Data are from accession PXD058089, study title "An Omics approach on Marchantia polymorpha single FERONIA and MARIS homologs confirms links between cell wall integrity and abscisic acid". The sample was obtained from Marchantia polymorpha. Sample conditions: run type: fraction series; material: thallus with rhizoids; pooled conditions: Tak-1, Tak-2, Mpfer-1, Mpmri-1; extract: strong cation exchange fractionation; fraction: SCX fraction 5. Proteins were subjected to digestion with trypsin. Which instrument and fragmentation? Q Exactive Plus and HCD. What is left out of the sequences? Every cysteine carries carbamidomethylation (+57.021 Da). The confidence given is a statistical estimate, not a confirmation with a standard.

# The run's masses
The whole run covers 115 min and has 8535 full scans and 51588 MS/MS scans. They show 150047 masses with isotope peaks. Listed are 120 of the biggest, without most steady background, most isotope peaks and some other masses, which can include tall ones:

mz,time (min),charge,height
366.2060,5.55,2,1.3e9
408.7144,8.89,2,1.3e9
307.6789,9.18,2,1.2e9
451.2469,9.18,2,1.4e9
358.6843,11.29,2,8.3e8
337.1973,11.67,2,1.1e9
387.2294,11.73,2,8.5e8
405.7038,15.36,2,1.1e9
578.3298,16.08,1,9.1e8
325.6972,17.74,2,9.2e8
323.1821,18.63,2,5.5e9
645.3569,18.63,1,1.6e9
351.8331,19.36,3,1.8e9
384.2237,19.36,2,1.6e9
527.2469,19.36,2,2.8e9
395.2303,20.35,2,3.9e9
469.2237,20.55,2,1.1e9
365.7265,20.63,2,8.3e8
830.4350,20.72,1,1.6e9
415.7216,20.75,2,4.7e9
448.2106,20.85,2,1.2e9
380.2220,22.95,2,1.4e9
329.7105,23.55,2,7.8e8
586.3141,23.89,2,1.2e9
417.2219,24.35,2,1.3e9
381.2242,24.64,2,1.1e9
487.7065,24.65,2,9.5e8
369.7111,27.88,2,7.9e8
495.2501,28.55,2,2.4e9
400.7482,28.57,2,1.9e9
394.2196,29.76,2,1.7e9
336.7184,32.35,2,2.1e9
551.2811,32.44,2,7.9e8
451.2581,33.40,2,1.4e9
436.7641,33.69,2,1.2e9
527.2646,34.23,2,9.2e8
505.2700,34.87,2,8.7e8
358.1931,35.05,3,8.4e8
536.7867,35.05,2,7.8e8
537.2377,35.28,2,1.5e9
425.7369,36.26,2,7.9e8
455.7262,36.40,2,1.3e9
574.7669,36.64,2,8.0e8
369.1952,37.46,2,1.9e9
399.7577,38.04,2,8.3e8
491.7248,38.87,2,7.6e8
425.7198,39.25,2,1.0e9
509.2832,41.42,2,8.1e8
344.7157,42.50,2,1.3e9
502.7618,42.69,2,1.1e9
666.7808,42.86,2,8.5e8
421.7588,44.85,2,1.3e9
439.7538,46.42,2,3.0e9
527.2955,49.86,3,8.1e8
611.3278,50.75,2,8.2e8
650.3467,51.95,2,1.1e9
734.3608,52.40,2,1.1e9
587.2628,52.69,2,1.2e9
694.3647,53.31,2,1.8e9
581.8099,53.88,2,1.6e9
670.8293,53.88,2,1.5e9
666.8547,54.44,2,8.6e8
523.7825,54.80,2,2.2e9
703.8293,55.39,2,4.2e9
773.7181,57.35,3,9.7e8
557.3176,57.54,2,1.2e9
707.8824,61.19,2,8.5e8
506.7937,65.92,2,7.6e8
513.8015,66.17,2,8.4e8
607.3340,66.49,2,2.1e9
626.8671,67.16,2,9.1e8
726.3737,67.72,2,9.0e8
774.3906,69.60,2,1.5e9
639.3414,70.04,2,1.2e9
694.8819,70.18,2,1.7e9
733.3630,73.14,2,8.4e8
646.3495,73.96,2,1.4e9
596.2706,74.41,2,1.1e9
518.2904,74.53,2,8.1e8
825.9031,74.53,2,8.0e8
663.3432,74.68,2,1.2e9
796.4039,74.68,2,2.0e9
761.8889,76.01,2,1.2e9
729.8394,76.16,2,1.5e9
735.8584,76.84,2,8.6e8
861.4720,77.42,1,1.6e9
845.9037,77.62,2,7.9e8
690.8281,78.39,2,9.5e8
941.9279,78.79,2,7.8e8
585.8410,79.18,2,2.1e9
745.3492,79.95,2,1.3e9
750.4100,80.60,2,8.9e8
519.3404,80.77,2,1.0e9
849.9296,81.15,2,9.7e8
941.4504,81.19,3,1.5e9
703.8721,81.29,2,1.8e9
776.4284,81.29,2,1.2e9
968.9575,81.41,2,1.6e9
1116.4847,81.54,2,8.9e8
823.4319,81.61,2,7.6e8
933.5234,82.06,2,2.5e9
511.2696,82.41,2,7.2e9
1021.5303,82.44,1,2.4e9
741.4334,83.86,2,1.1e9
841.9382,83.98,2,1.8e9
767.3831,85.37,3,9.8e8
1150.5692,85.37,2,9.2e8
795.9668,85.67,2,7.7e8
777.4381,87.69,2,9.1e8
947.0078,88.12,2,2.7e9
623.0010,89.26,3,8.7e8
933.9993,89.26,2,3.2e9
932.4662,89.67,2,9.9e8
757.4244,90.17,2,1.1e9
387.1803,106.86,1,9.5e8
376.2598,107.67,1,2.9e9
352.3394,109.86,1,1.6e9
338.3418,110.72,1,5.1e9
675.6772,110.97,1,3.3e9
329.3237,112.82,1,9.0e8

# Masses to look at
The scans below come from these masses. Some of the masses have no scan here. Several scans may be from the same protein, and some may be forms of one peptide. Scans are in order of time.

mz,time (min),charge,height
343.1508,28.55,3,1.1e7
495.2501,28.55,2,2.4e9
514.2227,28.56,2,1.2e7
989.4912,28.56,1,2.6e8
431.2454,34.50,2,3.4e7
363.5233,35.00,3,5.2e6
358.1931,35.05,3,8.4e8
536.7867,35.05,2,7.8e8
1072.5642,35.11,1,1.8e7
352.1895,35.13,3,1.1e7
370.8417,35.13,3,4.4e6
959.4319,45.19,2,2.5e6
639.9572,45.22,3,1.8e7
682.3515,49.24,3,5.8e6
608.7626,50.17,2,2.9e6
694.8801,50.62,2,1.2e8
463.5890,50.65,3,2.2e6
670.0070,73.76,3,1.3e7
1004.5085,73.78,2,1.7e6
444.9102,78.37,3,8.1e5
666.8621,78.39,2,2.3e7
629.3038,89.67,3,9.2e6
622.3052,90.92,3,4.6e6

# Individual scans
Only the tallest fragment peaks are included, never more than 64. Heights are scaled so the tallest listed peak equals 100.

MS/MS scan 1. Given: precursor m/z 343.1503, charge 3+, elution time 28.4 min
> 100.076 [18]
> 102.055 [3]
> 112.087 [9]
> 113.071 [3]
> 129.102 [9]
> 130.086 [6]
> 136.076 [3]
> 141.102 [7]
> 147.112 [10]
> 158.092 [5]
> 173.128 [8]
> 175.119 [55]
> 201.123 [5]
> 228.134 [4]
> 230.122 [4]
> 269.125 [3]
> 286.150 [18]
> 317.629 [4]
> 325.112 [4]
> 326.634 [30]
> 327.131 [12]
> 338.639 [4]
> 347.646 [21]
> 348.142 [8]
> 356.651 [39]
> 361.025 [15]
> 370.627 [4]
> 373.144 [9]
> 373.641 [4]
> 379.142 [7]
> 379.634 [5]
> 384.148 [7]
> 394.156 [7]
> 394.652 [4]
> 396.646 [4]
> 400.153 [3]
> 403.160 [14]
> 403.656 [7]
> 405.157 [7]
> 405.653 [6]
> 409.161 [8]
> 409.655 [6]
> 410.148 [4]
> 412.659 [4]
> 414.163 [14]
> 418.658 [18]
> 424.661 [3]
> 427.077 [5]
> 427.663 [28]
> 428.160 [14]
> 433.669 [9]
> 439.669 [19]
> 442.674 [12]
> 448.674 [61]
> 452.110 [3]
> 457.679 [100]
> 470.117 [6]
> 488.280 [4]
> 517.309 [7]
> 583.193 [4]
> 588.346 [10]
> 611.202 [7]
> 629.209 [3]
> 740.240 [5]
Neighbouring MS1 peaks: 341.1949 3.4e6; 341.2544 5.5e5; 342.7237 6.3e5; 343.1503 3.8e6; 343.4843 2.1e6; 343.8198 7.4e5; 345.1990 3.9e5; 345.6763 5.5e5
Leading candidate: ISDGEALER, carrying a calcium ion in place of two protons (+37.947 Da) at an undetermined site - 90%
From: Uncharacterized protein (AXG93_2294s1090, A0A176WFB3)
Fragment assignments: 457.68 is y8^2, 448.67 is y8-H2O^2, 175.12 is y1, 356.65 is y6^2, 347.65 is y6-H2O^2, 286.15 is y2-H2O, 414.16 is y7^2, 112.09 is immonium R-NH3, 173.13 is a2, 405.16 is y7-H2O^2, 611.20 is b6, 405.65 is y7-NH3^2, 158.09 is y1-NH3, 201.12 is b2, 427.08 is int(SDGE[+37.9469]), 488.28 is y4, 102.06 is immonium E

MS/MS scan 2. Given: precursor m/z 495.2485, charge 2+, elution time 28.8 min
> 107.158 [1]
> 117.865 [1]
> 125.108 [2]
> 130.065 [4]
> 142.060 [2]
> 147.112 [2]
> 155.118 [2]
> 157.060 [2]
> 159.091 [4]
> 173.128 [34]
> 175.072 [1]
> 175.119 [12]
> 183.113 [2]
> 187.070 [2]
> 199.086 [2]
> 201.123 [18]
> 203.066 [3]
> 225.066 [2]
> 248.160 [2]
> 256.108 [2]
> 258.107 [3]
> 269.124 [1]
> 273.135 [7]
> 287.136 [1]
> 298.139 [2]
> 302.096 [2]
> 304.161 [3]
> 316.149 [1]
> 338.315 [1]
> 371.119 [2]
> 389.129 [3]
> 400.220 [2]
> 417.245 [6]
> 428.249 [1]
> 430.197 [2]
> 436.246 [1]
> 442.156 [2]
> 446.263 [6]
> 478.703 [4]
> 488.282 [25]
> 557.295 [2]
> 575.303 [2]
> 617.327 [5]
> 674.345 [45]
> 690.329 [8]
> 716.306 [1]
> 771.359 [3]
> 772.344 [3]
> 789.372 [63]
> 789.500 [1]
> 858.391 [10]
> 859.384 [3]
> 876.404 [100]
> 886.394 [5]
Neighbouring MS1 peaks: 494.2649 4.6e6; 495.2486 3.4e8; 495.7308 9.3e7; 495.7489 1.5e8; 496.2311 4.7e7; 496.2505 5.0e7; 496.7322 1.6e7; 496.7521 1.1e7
Relative to scan 1, this peptide measures about 37.95 Da lighter. Recurring here: that scan's b2, y1 and y4.
Leading candidate: ISDGEALER - 99%
From: Uncharacterized protein (AXG93_2294s1090, A0A176WFB3)
Fragment assignments: 876.40 is y8, 789.37 is y7, 674.35 is y6, 173.13 is a2, 488.28 is y4, 201.12 is b2, 175.12 is y1, 858.39 is y8-H2O, 417.25 is y3, 617.33 is y5, 771.36 is y7-H2O, 203.07 is int(SD), 772.34 is y7-NH3, 859.38 is y8-NH3, 389.13 is int(SDGE), 304.16 is y2, 258.11 is int(GEA), 183.11 is b2-H2O, 400.22 is y3-NH3, 187.07 is int(GE), 302.10 is int(DGE), 298.14 is b3-H2O, 430.20 is y8-NH3^2, 175.07 is int(SD-CO), 316.15 is b3, 287.14 is y2-NH3

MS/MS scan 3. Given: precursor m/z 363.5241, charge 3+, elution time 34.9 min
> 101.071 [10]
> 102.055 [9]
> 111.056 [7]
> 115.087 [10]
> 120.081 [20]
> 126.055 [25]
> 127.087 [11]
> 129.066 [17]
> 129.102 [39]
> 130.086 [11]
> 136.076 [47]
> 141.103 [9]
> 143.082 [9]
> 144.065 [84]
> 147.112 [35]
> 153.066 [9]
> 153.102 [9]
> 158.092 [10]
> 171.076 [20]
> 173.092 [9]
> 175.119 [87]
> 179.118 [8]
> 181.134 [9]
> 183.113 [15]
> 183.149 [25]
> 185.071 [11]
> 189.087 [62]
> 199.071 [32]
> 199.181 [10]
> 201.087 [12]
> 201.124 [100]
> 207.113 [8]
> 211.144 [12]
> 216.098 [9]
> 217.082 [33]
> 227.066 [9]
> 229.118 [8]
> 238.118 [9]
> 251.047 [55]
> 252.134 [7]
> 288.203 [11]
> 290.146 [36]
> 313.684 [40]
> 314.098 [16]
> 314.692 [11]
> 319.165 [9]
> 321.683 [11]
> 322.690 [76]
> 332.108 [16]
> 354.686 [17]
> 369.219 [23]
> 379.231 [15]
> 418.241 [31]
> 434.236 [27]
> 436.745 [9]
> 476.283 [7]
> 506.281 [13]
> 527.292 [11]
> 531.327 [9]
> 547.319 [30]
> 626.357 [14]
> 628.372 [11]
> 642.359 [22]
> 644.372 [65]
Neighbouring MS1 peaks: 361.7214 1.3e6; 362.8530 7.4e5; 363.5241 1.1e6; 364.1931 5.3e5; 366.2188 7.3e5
Leading candidate: DTDLP[+15.9949]LKDR - 70%
From: Uncharacterized protein (AXG93_2294s1090, A0A176WFB3), if the peptide is right
Fragment assignments: 175.12 is y1, 322.69 is y5^2, 644.37 is y5, 189.09 is a2, 313.68 is y5-H2O^2, 290.15 is y2, 217.08 is b2, 199.07 is b2-H2O, 418.24 is y3, 332.11 is b3, 314.10 is b3-H2O, 379.23 is y6^2, 626.36 is y5-H2O, 158.09 is y1-NH3, 436.75 is y7^2, 531.33 is y4

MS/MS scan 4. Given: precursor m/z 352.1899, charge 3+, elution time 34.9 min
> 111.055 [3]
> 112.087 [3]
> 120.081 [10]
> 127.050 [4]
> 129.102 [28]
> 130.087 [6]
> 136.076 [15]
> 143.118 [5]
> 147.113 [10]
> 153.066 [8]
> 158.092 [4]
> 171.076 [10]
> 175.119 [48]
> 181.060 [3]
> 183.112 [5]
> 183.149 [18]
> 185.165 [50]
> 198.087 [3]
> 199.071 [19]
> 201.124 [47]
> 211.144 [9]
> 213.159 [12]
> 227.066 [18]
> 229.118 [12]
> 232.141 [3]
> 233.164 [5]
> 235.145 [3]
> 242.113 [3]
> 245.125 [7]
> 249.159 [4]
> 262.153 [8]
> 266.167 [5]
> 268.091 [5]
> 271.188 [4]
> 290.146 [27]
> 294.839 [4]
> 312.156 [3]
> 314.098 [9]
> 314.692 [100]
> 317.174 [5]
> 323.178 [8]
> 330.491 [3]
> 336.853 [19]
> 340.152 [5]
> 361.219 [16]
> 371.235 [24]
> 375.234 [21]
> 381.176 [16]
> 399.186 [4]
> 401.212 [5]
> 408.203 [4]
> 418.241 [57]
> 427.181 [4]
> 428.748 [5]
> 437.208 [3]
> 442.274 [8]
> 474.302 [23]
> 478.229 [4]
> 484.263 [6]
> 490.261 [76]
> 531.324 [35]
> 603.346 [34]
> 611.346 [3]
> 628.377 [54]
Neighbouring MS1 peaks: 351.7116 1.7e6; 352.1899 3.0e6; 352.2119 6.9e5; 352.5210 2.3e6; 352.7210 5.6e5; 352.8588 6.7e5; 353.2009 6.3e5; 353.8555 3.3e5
Leading candidate: DT[-18.0106]DLPLKDR - 50%; else D[-18.0106]TDLPLKDR - 40%
Positional isomers that this scan does not fully resolve.
From: Uncharacterized protein (AXG93_2294s1090, A0A176WFB3)
Fragment assignments, assuming the first: 314.69 is y5^2, 418.24 is y3, 628.38 is y5, 175.12 is y1, 201.12 is int(DL-CO), 531.32 is y4, 290.15 is y2, 371.24 is y6^2, 199.07 is b2, 183.15 is int(LP-CO), 229.12 is int(DL), 171.08 is a2, 314.10 is b3, 211.14 is int(LP), 266.17 is y4^2, 428.75 is y7^2, 401.21 is y3-NH3, 427.18 is b4, 399.19 is a4, 158.09 is y1-NH3, 181.06 is b2-H2O, 312.16 is int(T[-18.0106]DL), 611.35 is y5-NH3, 112.09 is immonium R-NH3

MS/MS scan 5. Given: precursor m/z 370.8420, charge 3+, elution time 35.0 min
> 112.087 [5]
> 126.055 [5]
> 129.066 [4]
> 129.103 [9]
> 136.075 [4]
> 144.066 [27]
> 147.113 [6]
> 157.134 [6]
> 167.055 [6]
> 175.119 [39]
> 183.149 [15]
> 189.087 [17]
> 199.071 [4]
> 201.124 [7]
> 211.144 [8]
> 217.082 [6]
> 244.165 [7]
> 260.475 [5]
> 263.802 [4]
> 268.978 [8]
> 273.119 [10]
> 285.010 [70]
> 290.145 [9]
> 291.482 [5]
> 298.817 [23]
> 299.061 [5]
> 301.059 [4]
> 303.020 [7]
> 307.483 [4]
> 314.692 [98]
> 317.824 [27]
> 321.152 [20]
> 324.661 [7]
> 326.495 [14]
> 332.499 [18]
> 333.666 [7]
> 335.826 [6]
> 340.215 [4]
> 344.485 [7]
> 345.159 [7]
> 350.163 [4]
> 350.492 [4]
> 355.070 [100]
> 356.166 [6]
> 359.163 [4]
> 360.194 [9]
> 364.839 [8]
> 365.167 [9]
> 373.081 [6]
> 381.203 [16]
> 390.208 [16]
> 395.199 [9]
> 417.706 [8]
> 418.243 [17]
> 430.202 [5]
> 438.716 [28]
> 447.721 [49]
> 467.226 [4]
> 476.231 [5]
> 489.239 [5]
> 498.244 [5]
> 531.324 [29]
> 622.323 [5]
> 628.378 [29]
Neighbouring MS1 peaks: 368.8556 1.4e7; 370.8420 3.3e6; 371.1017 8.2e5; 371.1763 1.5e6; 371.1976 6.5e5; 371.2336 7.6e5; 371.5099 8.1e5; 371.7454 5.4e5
Leading candidate: DTDLPLKDR, carrying a calcium ion in place of two protons (+37.947 Da) at an undetermined site - 90%
From: Uncharacterized protein (AXG93_2294s1090, A0A176WFB3)
Fragment assignments: 314.69 is y5^2, 447.72 is y7^2, 175.12 is y1, 531.32 is y4, 628.38 is y5, 438.72 is y7-H2O^2, 298.82 is y7^3, 332.50 is y8^3, 189.09 is a2, 418.24 is y3, 273.12 is y2-NH3, 290.15 is y2, 365.17 is parent-NH3^3, 364.84 is parent-H2O^3, 217.08 is b2, 489.24 is y8-H2O^2, 498.24 is y8^2, 112.09 is immonium R-NH3, 199.07 is b2-H2O

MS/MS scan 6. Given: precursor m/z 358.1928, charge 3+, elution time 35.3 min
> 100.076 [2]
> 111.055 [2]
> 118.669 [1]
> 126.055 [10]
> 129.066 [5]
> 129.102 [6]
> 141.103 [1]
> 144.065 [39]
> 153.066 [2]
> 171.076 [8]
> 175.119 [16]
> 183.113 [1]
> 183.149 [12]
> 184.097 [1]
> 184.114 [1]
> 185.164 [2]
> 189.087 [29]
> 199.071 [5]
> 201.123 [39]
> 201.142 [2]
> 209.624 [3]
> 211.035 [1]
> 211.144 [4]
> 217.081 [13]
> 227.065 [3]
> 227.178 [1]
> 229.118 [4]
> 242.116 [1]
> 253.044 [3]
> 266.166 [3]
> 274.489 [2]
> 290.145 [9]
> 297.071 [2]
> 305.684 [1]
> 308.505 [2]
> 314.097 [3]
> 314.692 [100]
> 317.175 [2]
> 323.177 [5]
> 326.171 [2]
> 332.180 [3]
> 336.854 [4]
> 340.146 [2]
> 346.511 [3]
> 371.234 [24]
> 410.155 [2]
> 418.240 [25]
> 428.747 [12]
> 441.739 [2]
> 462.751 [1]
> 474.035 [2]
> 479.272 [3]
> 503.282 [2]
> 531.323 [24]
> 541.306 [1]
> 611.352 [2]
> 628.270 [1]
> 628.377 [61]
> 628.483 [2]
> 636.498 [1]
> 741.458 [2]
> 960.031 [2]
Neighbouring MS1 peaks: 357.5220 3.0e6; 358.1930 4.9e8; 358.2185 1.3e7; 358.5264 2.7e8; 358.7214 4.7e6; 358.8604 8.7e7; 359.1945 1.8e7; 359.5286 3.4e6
Compared with scan 5, this peptide measures about 37.95 Da lighter. The peaks in common include that scan's b2, y1, y2, y3, y4, y5 and y5^2. Shifted by that mass, divided by the ion's charge: scan 5's y7^2 to 428.75, y8^2 to 479.27.
Leading candidate: DTDLPLKDR - 99%
From: Uncharacterized protein (AXG93_2294s1090, A0A176WFB3)
Fragment assignments: 314.69 is y5^2, 628.38 is y5, 201.12 is int(DL-CO), 189.09 is a2, 418.24 is y3, 371.23 is y6^2, 531.32 is y4, 175.12 is y1, 217.08 is b2, 428.75 is y7^2, 183.15 is int(LP-CO), 290.15 is y2, 199.07 is b2-H2O, 211.14 is int(LP), 229.12 is int(DL), 266.17 is y4^2, 209.62 is y3^2, 314.10 is b3-H2O, 479.27 is y8^2, 741.46 is y6, 326.17 is int(DLP), 611.35 is y5-NH3, 305.68 is y5-H2O^2

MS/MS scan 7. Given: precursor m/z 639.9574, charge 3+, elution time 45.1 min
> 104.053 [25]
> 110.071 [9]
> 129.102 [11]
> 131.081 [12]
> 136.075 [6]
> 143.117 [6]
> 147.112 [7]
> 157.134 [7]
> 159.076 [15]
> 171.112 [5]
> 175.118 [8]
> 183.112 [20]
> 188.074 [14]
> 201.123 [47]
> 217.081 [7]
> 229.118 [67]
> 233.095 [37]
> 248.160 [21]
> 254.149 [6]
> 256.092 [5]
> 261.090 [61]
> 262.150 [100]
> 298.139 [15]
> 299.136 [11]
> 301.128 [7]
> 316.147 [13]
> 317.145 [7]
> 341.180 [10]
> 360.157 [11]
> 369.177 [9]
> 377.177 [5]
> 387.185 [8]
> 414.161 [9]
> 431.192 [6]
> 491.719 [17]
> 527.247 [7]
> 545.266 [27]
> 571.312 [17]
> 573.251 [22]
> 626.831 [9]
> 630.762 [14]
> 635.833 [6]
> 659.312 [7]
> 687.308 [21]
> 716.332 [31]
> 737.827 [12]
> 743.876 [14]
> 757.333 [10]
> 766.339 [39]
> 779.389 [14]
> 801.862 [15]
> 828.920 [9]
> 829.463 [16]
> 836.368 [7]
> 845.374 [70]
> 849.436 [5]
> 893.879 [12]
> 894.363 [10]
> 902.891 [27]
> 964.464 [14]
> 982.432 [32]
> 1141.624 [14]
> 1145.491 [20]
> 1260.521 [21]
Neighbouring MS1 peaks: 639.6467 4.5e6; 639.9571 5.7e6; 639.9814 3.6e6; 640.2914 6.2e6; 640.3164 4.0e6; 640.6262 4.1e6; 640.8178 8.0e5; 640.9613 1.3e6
Leading candidate: IDSAGTIDYHEGNPADSR - 99%
From: acid phosphatase (AXG93_4295s1140, A0A176WAK0)
Fragment assignments: 262.15 is y2, 845.37 is y8, 229.12 is b2, 201.12 is a2, 766.34 is y14^2, 982.43 is y9, 716.33 is y7, 902.89 is y17^2, 573.25 is y10^2, 687.31 is b13^2, 1260.52 is y11, 1145.49 is y10, 491.72 is y9^2, 298.14 is b3-H2O, 801.86 is y15^2, 159.08 is int(SA), 630.76 is y11^2, 316.15 is b3, 131.08 is int(SA-CO), 893.88 is y17-H2O^2, 737.83 is y13^2, 757.33 is y14-H2O^2, 894.36 is y17-NH3^2, 110.07 is immonium H, 369.18 is b4-H2O, 175.12 is y1, 387.19 is b4, 527.25 is b6-H2O, 317.15 is int(SAGT), 836.37 is y16-H2O^2, 659.31 is y6, 301.13 is int(YH), 431.19 is y4-NH3, 136.08 is immonium Y, 377.18 is y3

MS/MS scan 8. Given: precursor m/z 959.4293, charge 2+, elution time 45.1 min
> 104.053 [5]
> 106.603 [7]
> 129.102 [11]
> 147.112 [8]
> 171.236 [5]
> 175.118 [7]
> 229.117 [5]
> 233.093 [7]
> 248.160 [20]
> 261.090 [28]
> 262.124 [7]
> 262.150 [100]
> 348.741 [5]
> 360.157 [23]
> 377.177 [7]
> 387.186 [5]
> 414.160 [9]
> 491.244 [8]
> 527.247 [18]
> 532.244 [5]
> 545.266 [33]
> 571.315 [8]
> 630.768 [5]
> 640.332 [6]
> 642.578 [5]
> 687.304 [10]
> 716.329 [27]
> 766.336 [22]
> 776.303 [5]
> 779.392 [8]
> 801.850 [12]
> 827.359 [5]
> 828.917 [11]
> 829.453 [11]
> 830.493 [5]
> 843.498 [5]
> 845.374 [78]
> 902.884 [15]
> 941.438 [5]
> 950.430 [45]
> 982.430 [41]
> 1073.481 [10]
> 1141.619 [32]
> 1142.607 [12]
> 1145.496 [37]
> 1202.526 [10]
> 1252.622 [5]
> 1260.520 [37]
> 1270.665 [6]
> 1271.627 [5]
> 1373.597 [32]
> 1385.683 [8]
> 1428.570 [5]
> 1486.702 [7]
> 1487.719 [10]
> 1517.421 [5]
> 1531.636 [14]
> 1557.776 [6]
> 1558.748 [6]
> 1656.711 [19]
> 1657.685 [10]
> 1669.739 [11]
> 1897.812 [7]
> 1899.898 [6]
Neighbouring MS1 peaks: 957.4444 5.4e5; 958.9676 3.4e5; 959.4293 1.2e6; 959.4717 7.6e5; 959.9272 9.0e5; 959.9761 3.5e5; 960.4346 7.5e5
Same neutral mass as scan 7, in a different charge state and at about the same time. The peaks in common include that scan's y8, y9, y10, y11, y11^2, y14^2, y15^2 and y17^2.
Leading candidate: IDSAGTIDYHEGNPADSR - 99%
From: acid phosphatase (AXG93_4295s1140, A0A176WAK0)
Fragment assignments: 262.15 is y2, 845.37 is y8, 950.43 is parent-H2O^2, 982.43 is y9, 1260.52 is y11, 1145.50 is y10, 1373.60 is b13, 716.33 is y7, 360.16 is y3-NH3, 766.34 is y14^2, 1656.71 is b16, 527.25 is b6-H2O, 902.88 is y17^2, 801.85 is y15^2, 1202.53 is b11, 687.30 is b13^2, 1073.48 is b10, 377.18 is y3, 175.12 is y1, 640.33 is b7-H2O, 827.36 is y8-H2O, 229.12 is b2, 630.77 is y11^2, 387.19 is b4

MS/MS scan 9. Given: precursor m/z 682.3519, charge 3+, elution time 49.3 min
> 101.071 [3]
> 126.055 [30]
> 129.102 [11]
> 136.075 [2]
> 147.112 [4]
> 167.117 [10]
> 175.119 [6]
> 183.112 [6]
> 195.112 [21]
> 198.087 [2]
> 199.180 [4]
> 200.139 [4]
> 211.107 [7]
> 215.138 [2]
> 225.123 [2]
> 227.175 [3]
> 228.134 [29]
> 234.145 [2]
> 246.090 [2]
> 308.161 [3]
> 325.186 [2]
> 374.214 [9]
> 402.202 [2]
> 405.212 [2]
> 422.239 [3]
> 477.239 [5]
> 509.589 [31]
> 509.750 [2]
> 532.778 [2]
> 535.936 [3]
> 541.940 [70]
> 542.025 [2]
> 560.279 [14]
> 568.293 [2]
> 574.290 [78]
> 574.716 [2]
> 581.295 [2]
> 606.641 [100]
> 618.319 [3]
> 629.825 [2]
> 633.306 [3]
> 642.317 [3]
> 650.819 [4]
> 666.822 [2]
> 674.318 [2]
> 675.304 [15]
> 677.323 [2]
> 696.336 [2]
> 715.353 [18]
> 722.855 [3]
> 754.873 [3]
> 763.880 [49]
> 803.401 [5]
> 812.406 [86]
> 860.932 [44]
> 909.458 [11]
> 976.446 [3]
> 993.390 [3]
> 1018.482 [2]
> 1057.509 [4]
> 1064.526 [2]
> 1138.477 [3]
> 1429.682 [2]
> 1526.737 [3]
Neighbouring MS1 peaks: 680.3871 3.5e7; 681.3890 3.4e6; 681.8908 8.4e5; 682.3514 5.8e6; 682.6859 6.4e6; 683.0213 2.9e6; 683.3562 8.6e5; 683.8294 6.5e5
Leading candidate: LNPPPPPSGGLGGTKN[+0.9840]ADQAR - 99%
From: Uncharacterized protein (AXG93_2294s1090, A0A176WFB3)
Fragment assignments: 606.64 is y19^3, 812.41 is y17^2, 574.29 is y18^3, 763.88 is y16^2, 860.93 is y18^2, 228.13 is b2, 195.11 is int(PP), 715.35 is y15^2, 675.30 is y6, 560.28 is y5, 909.46 is y19^2, 167.12 is int(PP-CO), 374.21 is y3, 211.11 is b2-NH3, 175.12 is y1, 803.40 is y7, 200.14 is a2, 754.87 is y16-H2O^2, 101.07 is immonium Q, 308.16 is b3-NH3, 422.24 is b4, 402.20 is y7^2, 666.82 is y14^2, 325.19 is b3, 405.21 is b4-NH3, 1018.48 is y10, 509.75 is y10^2

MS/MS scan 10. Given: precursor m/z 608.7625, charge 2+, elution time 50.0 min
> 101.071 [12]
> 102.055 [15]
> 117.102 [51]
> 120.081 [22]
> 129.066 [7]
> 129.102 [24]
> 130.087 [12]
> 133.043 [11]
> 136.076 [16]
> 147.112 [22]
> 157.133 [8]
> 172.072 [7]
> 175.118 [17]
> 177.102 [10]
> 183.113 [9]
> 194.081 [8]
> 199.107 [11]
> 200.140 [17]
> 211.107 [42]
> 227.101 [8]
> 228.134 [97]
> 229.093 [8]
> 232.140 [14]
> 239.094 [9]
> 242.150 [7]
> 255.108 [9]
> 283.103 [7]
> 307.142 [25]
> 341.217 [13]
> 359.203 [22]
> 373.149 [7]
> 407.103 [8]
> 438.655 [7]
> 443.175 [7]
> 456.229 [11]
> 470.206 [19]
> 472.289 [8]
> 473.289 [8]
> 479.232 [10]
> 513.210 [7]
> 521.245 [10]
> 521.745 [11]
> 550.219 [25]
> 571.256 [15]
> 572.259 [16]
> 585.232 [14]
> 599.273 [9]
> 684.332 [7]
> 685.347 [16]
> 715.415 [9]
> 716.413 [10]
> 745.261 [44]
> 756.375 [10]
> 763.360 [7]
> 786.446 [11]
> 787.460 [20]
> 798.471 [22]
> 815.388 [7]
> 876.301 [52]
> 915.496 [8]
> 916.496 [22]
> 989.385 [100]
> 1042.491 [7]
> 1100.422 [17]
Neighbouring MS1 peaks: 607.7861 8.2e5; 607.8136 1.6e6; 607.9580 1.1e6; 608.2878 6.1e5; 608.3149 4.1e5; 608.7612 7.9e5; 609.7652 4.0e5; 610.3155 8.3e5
Leading candidate: VQLMCDYCK - 99%
From: acid phosphatase (AXG93_4295s1140, A0A176WAK0)
Fragment assignments: 989.39 is y7, 228.13 is b2, 876.30 is y6, 745.26 is y5, 211.11 is b2-NH3, 307.14 is y2, 550.22 is y8-H2O^2, 129.10 is y1-H2O, 147.11 is y1, 470.21 is y3, 1100.42 is y8-NH3, 200.14 is a2, 136.08 is immonium Y, 585.23 is y4, 341.22 is b3, 101.07 is immonium Q, 130.09 is y1-NH3, 133.04 is immonium C(cam), 407.10 is int(MCD), 438.66 is y6^2, 242.15 is int(QL)

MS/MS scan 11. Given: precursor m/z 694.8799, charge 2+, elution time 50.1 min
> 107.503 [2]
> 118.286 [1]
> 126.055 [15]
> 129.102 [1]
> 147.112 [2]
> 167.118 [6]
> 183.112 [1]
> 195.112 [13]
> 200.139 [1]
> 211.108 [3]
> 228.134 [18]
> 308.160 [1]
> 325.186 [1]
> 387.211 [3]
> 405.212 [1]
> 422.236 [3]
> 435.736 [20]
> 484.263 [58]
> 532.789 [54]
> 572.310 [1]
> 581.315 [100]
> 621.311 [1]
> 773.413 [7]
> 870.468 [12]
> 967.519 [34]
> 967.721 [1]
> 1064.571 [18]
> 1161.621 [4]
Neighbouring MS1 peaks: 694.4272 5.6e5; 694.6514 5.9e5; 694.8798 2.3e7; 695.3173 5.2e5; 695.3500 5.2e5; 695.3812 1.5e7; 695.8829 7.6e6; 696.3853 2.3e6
Relative to scan 9, this peptide measures about 656.29 Da lighter. Recurring here: that scan's b2, b3 and b4. Moved by the same mass, divided by the ion's charge: that scan's y7 to 147.11 (y1 here), y15^2 to 387.21 (y9^2 here), y16^2 to 435.74 (y10^2 here), y17^2 to 484.26 (y11^2 here), y18^2 to 532.79 (y12^2 here).
Leading candidate: LNPPPPPSGGLGGTK - 90%
From: Uncharacterized protein (AXG93_2294s1090, A0A176WFB3)
Fragment assignments: 581.32 is y13^2, 484.26 is y11^2, 532.79 is y12^2, 967.52 is y11, 435.74 is y10^2, 1064.57 is y12, 228.13 is b2, 195.11 is int(PP), 870.47 is y10, 773.41 is y9, 167.12 is int(PP-CO), 1161.62 is y13, 387.21 is y9^2, 211.11 is b2-NH3, 422.24 is b4, 147.11 is y1, 405.21 is b4-NH3, 200.14 is a2, 129.10 is y1-H2O, 325.19 is b3, 308.16 is b3-NH3

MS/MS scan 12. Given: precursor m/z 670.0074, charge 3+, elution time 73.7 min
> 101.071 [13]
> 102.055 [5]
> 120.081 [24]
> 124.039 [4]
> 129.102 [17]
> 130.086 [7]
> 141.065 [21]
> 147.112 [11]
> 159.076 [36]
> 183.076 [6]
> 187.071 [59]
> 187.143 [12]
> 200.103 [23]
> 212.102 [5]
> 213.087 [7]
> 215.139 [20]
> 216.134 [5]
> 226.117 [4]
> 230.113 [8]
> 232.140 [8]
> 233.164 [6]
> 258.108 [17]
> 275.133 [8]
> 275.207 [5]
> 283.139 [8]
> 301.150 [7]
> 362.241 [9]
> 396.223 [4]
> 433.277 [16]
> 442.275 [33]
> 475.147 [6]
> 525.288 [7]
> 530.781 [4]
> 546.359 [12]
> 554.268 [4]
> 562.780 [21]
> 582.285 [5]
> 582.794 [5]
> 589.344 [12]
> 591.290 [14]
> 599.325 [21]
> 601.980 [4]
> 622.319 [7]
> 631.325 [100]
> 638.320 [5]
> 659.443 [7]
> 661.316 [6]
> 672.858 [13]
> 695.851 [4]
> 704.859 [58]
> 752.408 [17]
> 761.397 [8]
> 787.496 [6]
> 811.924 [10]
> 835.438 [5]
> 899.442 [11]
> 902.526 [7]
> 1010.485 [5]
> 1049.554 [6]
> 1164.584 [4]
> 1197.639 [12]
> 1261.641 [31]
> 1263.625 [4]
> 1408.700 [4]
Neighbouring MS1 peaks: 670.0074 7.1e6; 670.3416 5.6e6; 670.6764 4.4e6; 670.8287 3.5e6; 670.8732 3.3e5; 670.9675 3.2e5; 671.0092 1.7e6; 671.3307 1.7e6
Leading candidate: GEAQTLFPDM[+15.9949]DQLIASKK - 99%
From: Uncharacterized protein (AXG93_2294s1090, A0A176WFB3)
Fragment assignments: 631.33 is y11^2, 187.07 is b2, 704.86 is y12^2, 159.08 is a2, 1261.64 is y11, 120.08 is immonium F, 200.10 is int(AQ), 599.33 is y11-CH4SO^2, 215.14 is int(TL), 129.10 is y1-H2O, 258.11 is b3, 433.28 is y4, 672.86 is y12-CH4SO^2, 101.07 is immonium Q, 187.14 is int(TL-CO), 546.36 is y5, 1197.64 is y11-CH4SO, 147.11 is y1, 811.92 is y14^2, 362.24 is y3, 283.14 is int(AQT-H2O), 761.40 is y13^2, 230.11 is a3, 213.09 is int(PD), 659.44 is y6, 130.09 is y1-NH3, 301.15 is int(AQT), 902.53 is y8, 525.29 is y9^2, 622.32 is y11-H2O^2, 475.15 is int(PDM[+15.9949]D), 787.50 is y7, 1049.55 is y9, 275.21 is y2, 216.13 is int(SK), 102.06 is immonium E, 582.79 is y10^2, 582.29 is b6-H2O, 695.85 is y12-H2O^2, 1408.70 is y12, 1164.58 is y10
Likely interfering peptide: TGGPQM[+15.9949]YFPLGR (2+, m/z 670.33): 232.14 is y2, 442.28 is y4, 589.34 is y5, 752.41 is y6, 899.44 is y7

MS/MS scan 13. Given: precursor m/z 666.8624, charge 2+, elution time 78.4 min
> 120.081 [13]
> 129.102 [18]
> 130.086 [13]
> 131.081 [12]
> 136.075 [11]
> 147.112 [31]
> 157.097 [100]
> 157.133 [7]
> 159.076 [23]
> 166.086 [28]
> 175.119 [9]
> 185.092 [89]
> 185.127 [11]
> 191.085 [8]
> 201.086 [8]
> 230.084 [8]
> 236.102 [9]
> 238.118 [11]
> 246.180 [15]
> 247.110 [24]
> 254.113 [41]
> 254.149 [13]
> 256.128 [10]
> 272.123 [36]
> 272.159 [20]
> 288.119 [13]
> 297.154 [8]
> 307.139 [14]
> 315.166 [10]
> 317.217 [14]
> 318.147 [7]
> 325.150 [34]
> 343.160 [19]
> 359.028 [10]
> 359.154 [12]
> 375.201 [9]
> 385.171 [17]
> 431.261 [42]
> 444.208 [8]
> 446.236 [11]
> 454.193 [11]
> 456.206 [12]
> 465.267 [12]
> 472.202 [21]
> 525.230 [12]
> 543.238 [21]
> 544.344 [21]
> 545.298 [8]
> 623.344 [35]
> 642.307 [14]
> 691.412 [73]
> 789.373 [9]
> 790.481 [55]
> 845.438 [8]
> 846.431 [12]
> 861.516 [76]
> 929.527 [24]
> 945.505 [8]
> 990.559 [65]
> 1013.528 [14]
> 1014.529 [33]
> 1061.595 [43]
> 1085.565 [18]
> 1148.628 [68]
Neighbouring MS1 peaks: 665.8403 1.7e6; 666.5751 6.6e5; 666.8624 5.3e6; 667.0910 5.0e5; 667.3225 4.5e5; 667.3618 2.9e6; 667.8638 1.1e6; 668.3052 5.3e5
Leading candidate: SPSAEAVFINAVK - 99%
From: acid phosphatase (AXG93_4295s1140, A0A176WAK0)
Fragment assignments: 157.10 is a2, 185.09 is b2, 861.52 is y8, 691.41 is y6, 1148.63 is y11, 990.56 is y9, 790.48 is y7, 1061.60 is y10, 431.26 is y4, 254.11 is b3-H2O, 272.12 is b3, 623.34 is y12^2, 325.15 is b4-H2O, 147.11 is y1, 159.08 is int(SA), 544.34 is y5, 543.24 is b6, 472.20 is b5, 343.16 is b4, 129.10 is y1-H2O, 385.17 is int(PSAE), 246.18 is y2, 317.22 is y3, 642.31 is b7, 130.09 is y1-NH3, 120.08 is immonium F, 288.12 is int(SAE), 456.21 is int(PSAEA), 131.08 is int(SA-CO), 359.15 is int(SAEA), 525.23 is b6-H2O, 238.12 is int(PSA-H2O), 446.24 is int(FINA), 454.19 is b5-H2O, 256.13 is int(PSA), 315.17 is a4, 375.20 is int(FIN), 789.37 is b8, 201.09 is int(AE), 444.21 is a5

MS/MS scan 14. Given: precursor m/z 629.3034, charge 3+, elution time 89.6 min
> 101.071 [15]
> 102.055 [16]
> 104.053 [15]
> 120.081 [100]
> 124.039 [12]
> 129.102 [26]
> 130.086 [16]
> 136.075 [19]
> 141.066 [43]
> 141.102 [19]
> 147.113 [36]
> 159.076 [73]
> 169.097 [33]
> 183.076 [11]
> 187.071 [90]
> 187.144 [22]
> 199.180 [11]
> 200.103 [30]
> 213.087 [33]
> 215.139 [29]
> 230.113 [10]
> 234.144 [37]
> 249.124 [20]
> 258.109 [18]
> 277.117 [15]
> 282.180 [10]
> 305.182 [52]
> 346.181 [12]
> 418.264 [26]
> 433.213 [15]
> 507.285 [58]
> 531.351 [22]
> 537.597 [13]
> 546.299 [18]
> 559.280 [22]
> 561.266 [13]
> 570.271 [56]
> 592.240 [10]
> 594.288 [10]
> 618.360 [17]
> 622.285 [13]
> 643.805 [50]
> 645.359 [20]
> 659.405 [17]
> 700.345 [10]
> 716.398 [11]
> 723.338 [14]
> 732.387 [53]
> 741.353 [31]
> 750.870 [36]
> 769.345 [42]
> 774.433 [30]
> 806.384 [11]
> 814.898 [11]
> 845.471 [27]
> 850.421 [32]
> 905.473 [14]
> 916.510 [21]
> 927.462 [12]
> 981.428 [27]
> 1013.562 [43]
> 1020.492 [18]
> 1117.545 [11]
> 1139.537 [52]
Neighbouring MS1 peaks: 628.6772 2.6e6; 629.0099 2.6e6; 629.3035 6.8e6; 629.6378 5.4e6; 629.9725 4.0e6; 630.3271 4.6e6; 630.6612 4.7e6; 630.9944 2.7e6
Leading candidate: no reliable match

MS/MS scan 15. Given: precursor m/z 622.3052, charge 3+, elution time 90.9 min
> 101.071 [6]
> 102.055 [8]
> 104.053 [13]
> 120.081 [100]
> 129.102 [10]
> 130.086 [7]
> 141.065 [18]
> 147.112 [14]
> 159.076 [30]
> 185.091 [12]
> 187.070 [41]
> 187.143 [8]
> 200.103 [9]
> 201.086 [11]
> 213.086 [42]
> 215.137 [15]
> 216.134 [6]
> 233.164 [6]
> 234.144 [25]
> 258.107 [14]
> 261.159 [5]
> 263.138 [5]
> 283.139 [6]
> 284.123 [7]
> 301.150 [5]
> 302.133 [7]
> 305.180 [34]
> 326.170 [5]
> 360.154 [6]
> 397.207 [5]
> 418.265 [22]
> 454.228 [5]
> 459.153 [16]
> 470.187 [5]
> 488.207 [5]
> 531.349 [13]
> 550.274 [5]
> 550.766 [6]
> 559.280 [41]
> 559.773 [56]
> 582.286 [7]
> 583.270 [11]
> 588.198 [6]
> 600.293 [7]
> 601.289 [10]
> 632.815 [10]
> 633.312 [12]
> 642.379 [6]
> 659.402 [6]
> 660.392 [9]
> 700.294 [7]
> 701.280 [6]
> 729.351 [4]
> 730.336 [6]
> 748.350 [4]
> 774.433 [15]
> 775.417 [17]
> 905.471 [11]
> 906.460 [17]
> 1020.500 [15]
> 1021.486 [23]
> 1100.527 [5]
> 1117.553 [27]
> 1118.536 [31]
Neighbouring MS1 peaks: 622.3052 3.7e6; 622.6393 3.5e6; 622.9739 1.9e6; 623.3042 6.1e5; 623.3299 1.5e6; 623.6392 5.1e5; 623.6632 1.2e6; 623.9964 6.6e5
Against scan 12, this peptide measures about 143.11 Da lighter. Shared peaks include scan 12's b2, b3 and y1.
Leading candidate: GEAQ[+0.9840]TLFPDMDQLIASK - 75%; else GEAQTLFPDMDQ[+0.9840]LIASK - 20%
Positional isomers that this scan does not fully resolve.
From: Uncharacterized protein (AXG93_2294s1090, A0A176WFB3)
Fragment assignments, assuming the first: 120.08 is immonium F, 213.09 is int(PD), 187.07 is b2, 559.28 is y10^2, 305.18 is y3, 159.08 is a2, 1117.55 is y10, 234.14 is y2, 418.27 is y4, 459.15 is int(PDMD), 1020.50 is y9, 774.43 is y7, 215.14 is int(TL), 258.11 is b3, 147.11 is y1, 104.05 is immonium M, 531.35 is y5, 633.31 is y11^2 13C, 185.09 is int(PD-CO), 201.09 is int(EA), 583.27 is b6-H2O, 905.47 is y8, 129.10 is y1-H2O, 632.82 is y11^2, 187.14 is int(TL-CO), 102.06 is immonium E, 700.29 is int(PDMDQL), 302.13 is int(AQ[+0.9840]T), 130.09 is y1-NH3, 284.12 is int(AQ[+0.9840]T-H2O), 659.40 is y6, 216.13 is y2-H2O, 642.38 is y6-NH3, 233.16 is int(LF-CO), 550.77 is y10-NH3^2, 730.34 is b7-H2O, 101.07 is immonium Q, 360.15 is int(FPD), 470.19 is b5-H2O, 1100.53 is y10-NH3, 261.16 is int(LF), 550.27 is y10-H2O^2, 748.35 is b7

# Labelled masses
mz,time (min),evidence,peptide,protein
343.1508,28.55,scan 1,ISDGEALER + a calcium ion in place of two protons (+37.947 Da) (site open),Uncharacterized protein (A0A176WFB3)
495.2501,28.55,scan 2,ISDGEALER,Uncharacterized protein (A0A176WFB3)
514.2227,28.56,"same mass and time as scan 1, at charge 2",ISDGEALER with a calcium ion in place of two protons (+37.947 Da) (unlocalised),Uncharacterized protein (A0A176WFB3)
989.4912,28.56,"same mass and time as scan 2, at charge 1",ISDGEALER,Uncharacterized protein (A0A176WFB3)
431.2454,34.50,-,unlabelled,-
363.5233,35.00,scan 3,DTDLP[+15.9949]LKDR (uncertain),"Uncharacterized protein (A0A176WFB3), if the peptide is right"
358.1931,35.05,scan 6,DTDLPLKDR,Uncharacterized protein (A0A176WFB3)
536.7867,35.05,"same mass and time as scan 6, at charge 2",DTDLPLKDR,Uncharacterized protein (A0A176WFB3)
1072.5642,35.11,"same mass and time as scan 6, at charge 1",DTDLPLKDR,Uncharacterized protein (A0A176WFB3)
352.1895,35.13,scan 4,DT[-18.0106]DLPLKDR (site uncertain),Uncharacterized protein (A0A176WFB3)
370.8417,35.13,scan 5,DTDLPLKDR with a calcium ion in place of two protons (+37.947 Da) (unlocalised),Uncharacterized protein (A0A176WFB3)
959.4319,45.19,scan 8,IDSAGTIDYHEGNPADSR,acid phosphatase (A0A176WAK0)
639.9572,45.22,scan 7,IDSAGTIDYHEGNPADSR,acid phosphatase (A0A176WAK0)
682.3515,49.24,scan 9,LNPPPPPSGGLGGTKN[+0.9840]ADQAR,Uncharacterized protein (A0A176WFB3)
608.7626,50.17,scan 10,VQLMCDYCK,acid phosphatase (A0A176WAK0)
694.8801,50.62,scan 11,LNPPPPPSGGLGGTK,Uncharacterized protein (A0A176WFB3)
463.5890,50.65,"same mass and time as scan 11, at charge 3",LNPPPPPSGGLGGTK,Uncharacterized protein (A0A176WFB3)
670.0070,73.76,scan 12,GEAQTLFPDM[+15.9949]DQLIASKK,Uncharacterized protein (A0A176WFB3)
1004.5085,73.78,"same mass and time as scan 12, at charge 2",GEAQTLFPDM[+15.9949]DQLIASKK,Uncharacterized protein (A0A176WFB3)
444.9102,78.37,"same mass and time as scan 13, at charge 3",SPSAEAVFINAVK,acid phosphatase (A0A176WAK0)
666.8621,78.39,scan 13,SPSAEAVFINAVK,acid phosphatase (A0A176WAK0)
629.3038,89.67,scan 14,unlabelled,-
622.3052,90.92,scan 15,GEAQ[+0.9840]TLFPDMDQLIASK (site uncertain),Uncharacterized protein (A0A176WFB3)

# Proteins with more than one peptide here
- Scans 1, 2, 4, 5, 6, 9, 11, 12 and 15: 6 peptides of Uncharacterized protein (AXG93_2294s1090, A0A176WFB3). These scans cover residues 85-114, 120-128 and 157-174 of its 227 residues. Scan 3 may belong here too.
- Scans 7, 8, 10 and 13: 3 peptides of acid phosphatase (AXG93_4295s1140, A0A176WAK0). These scans cover residues 400-412, 422-439 and 501-509 of its 550 residues.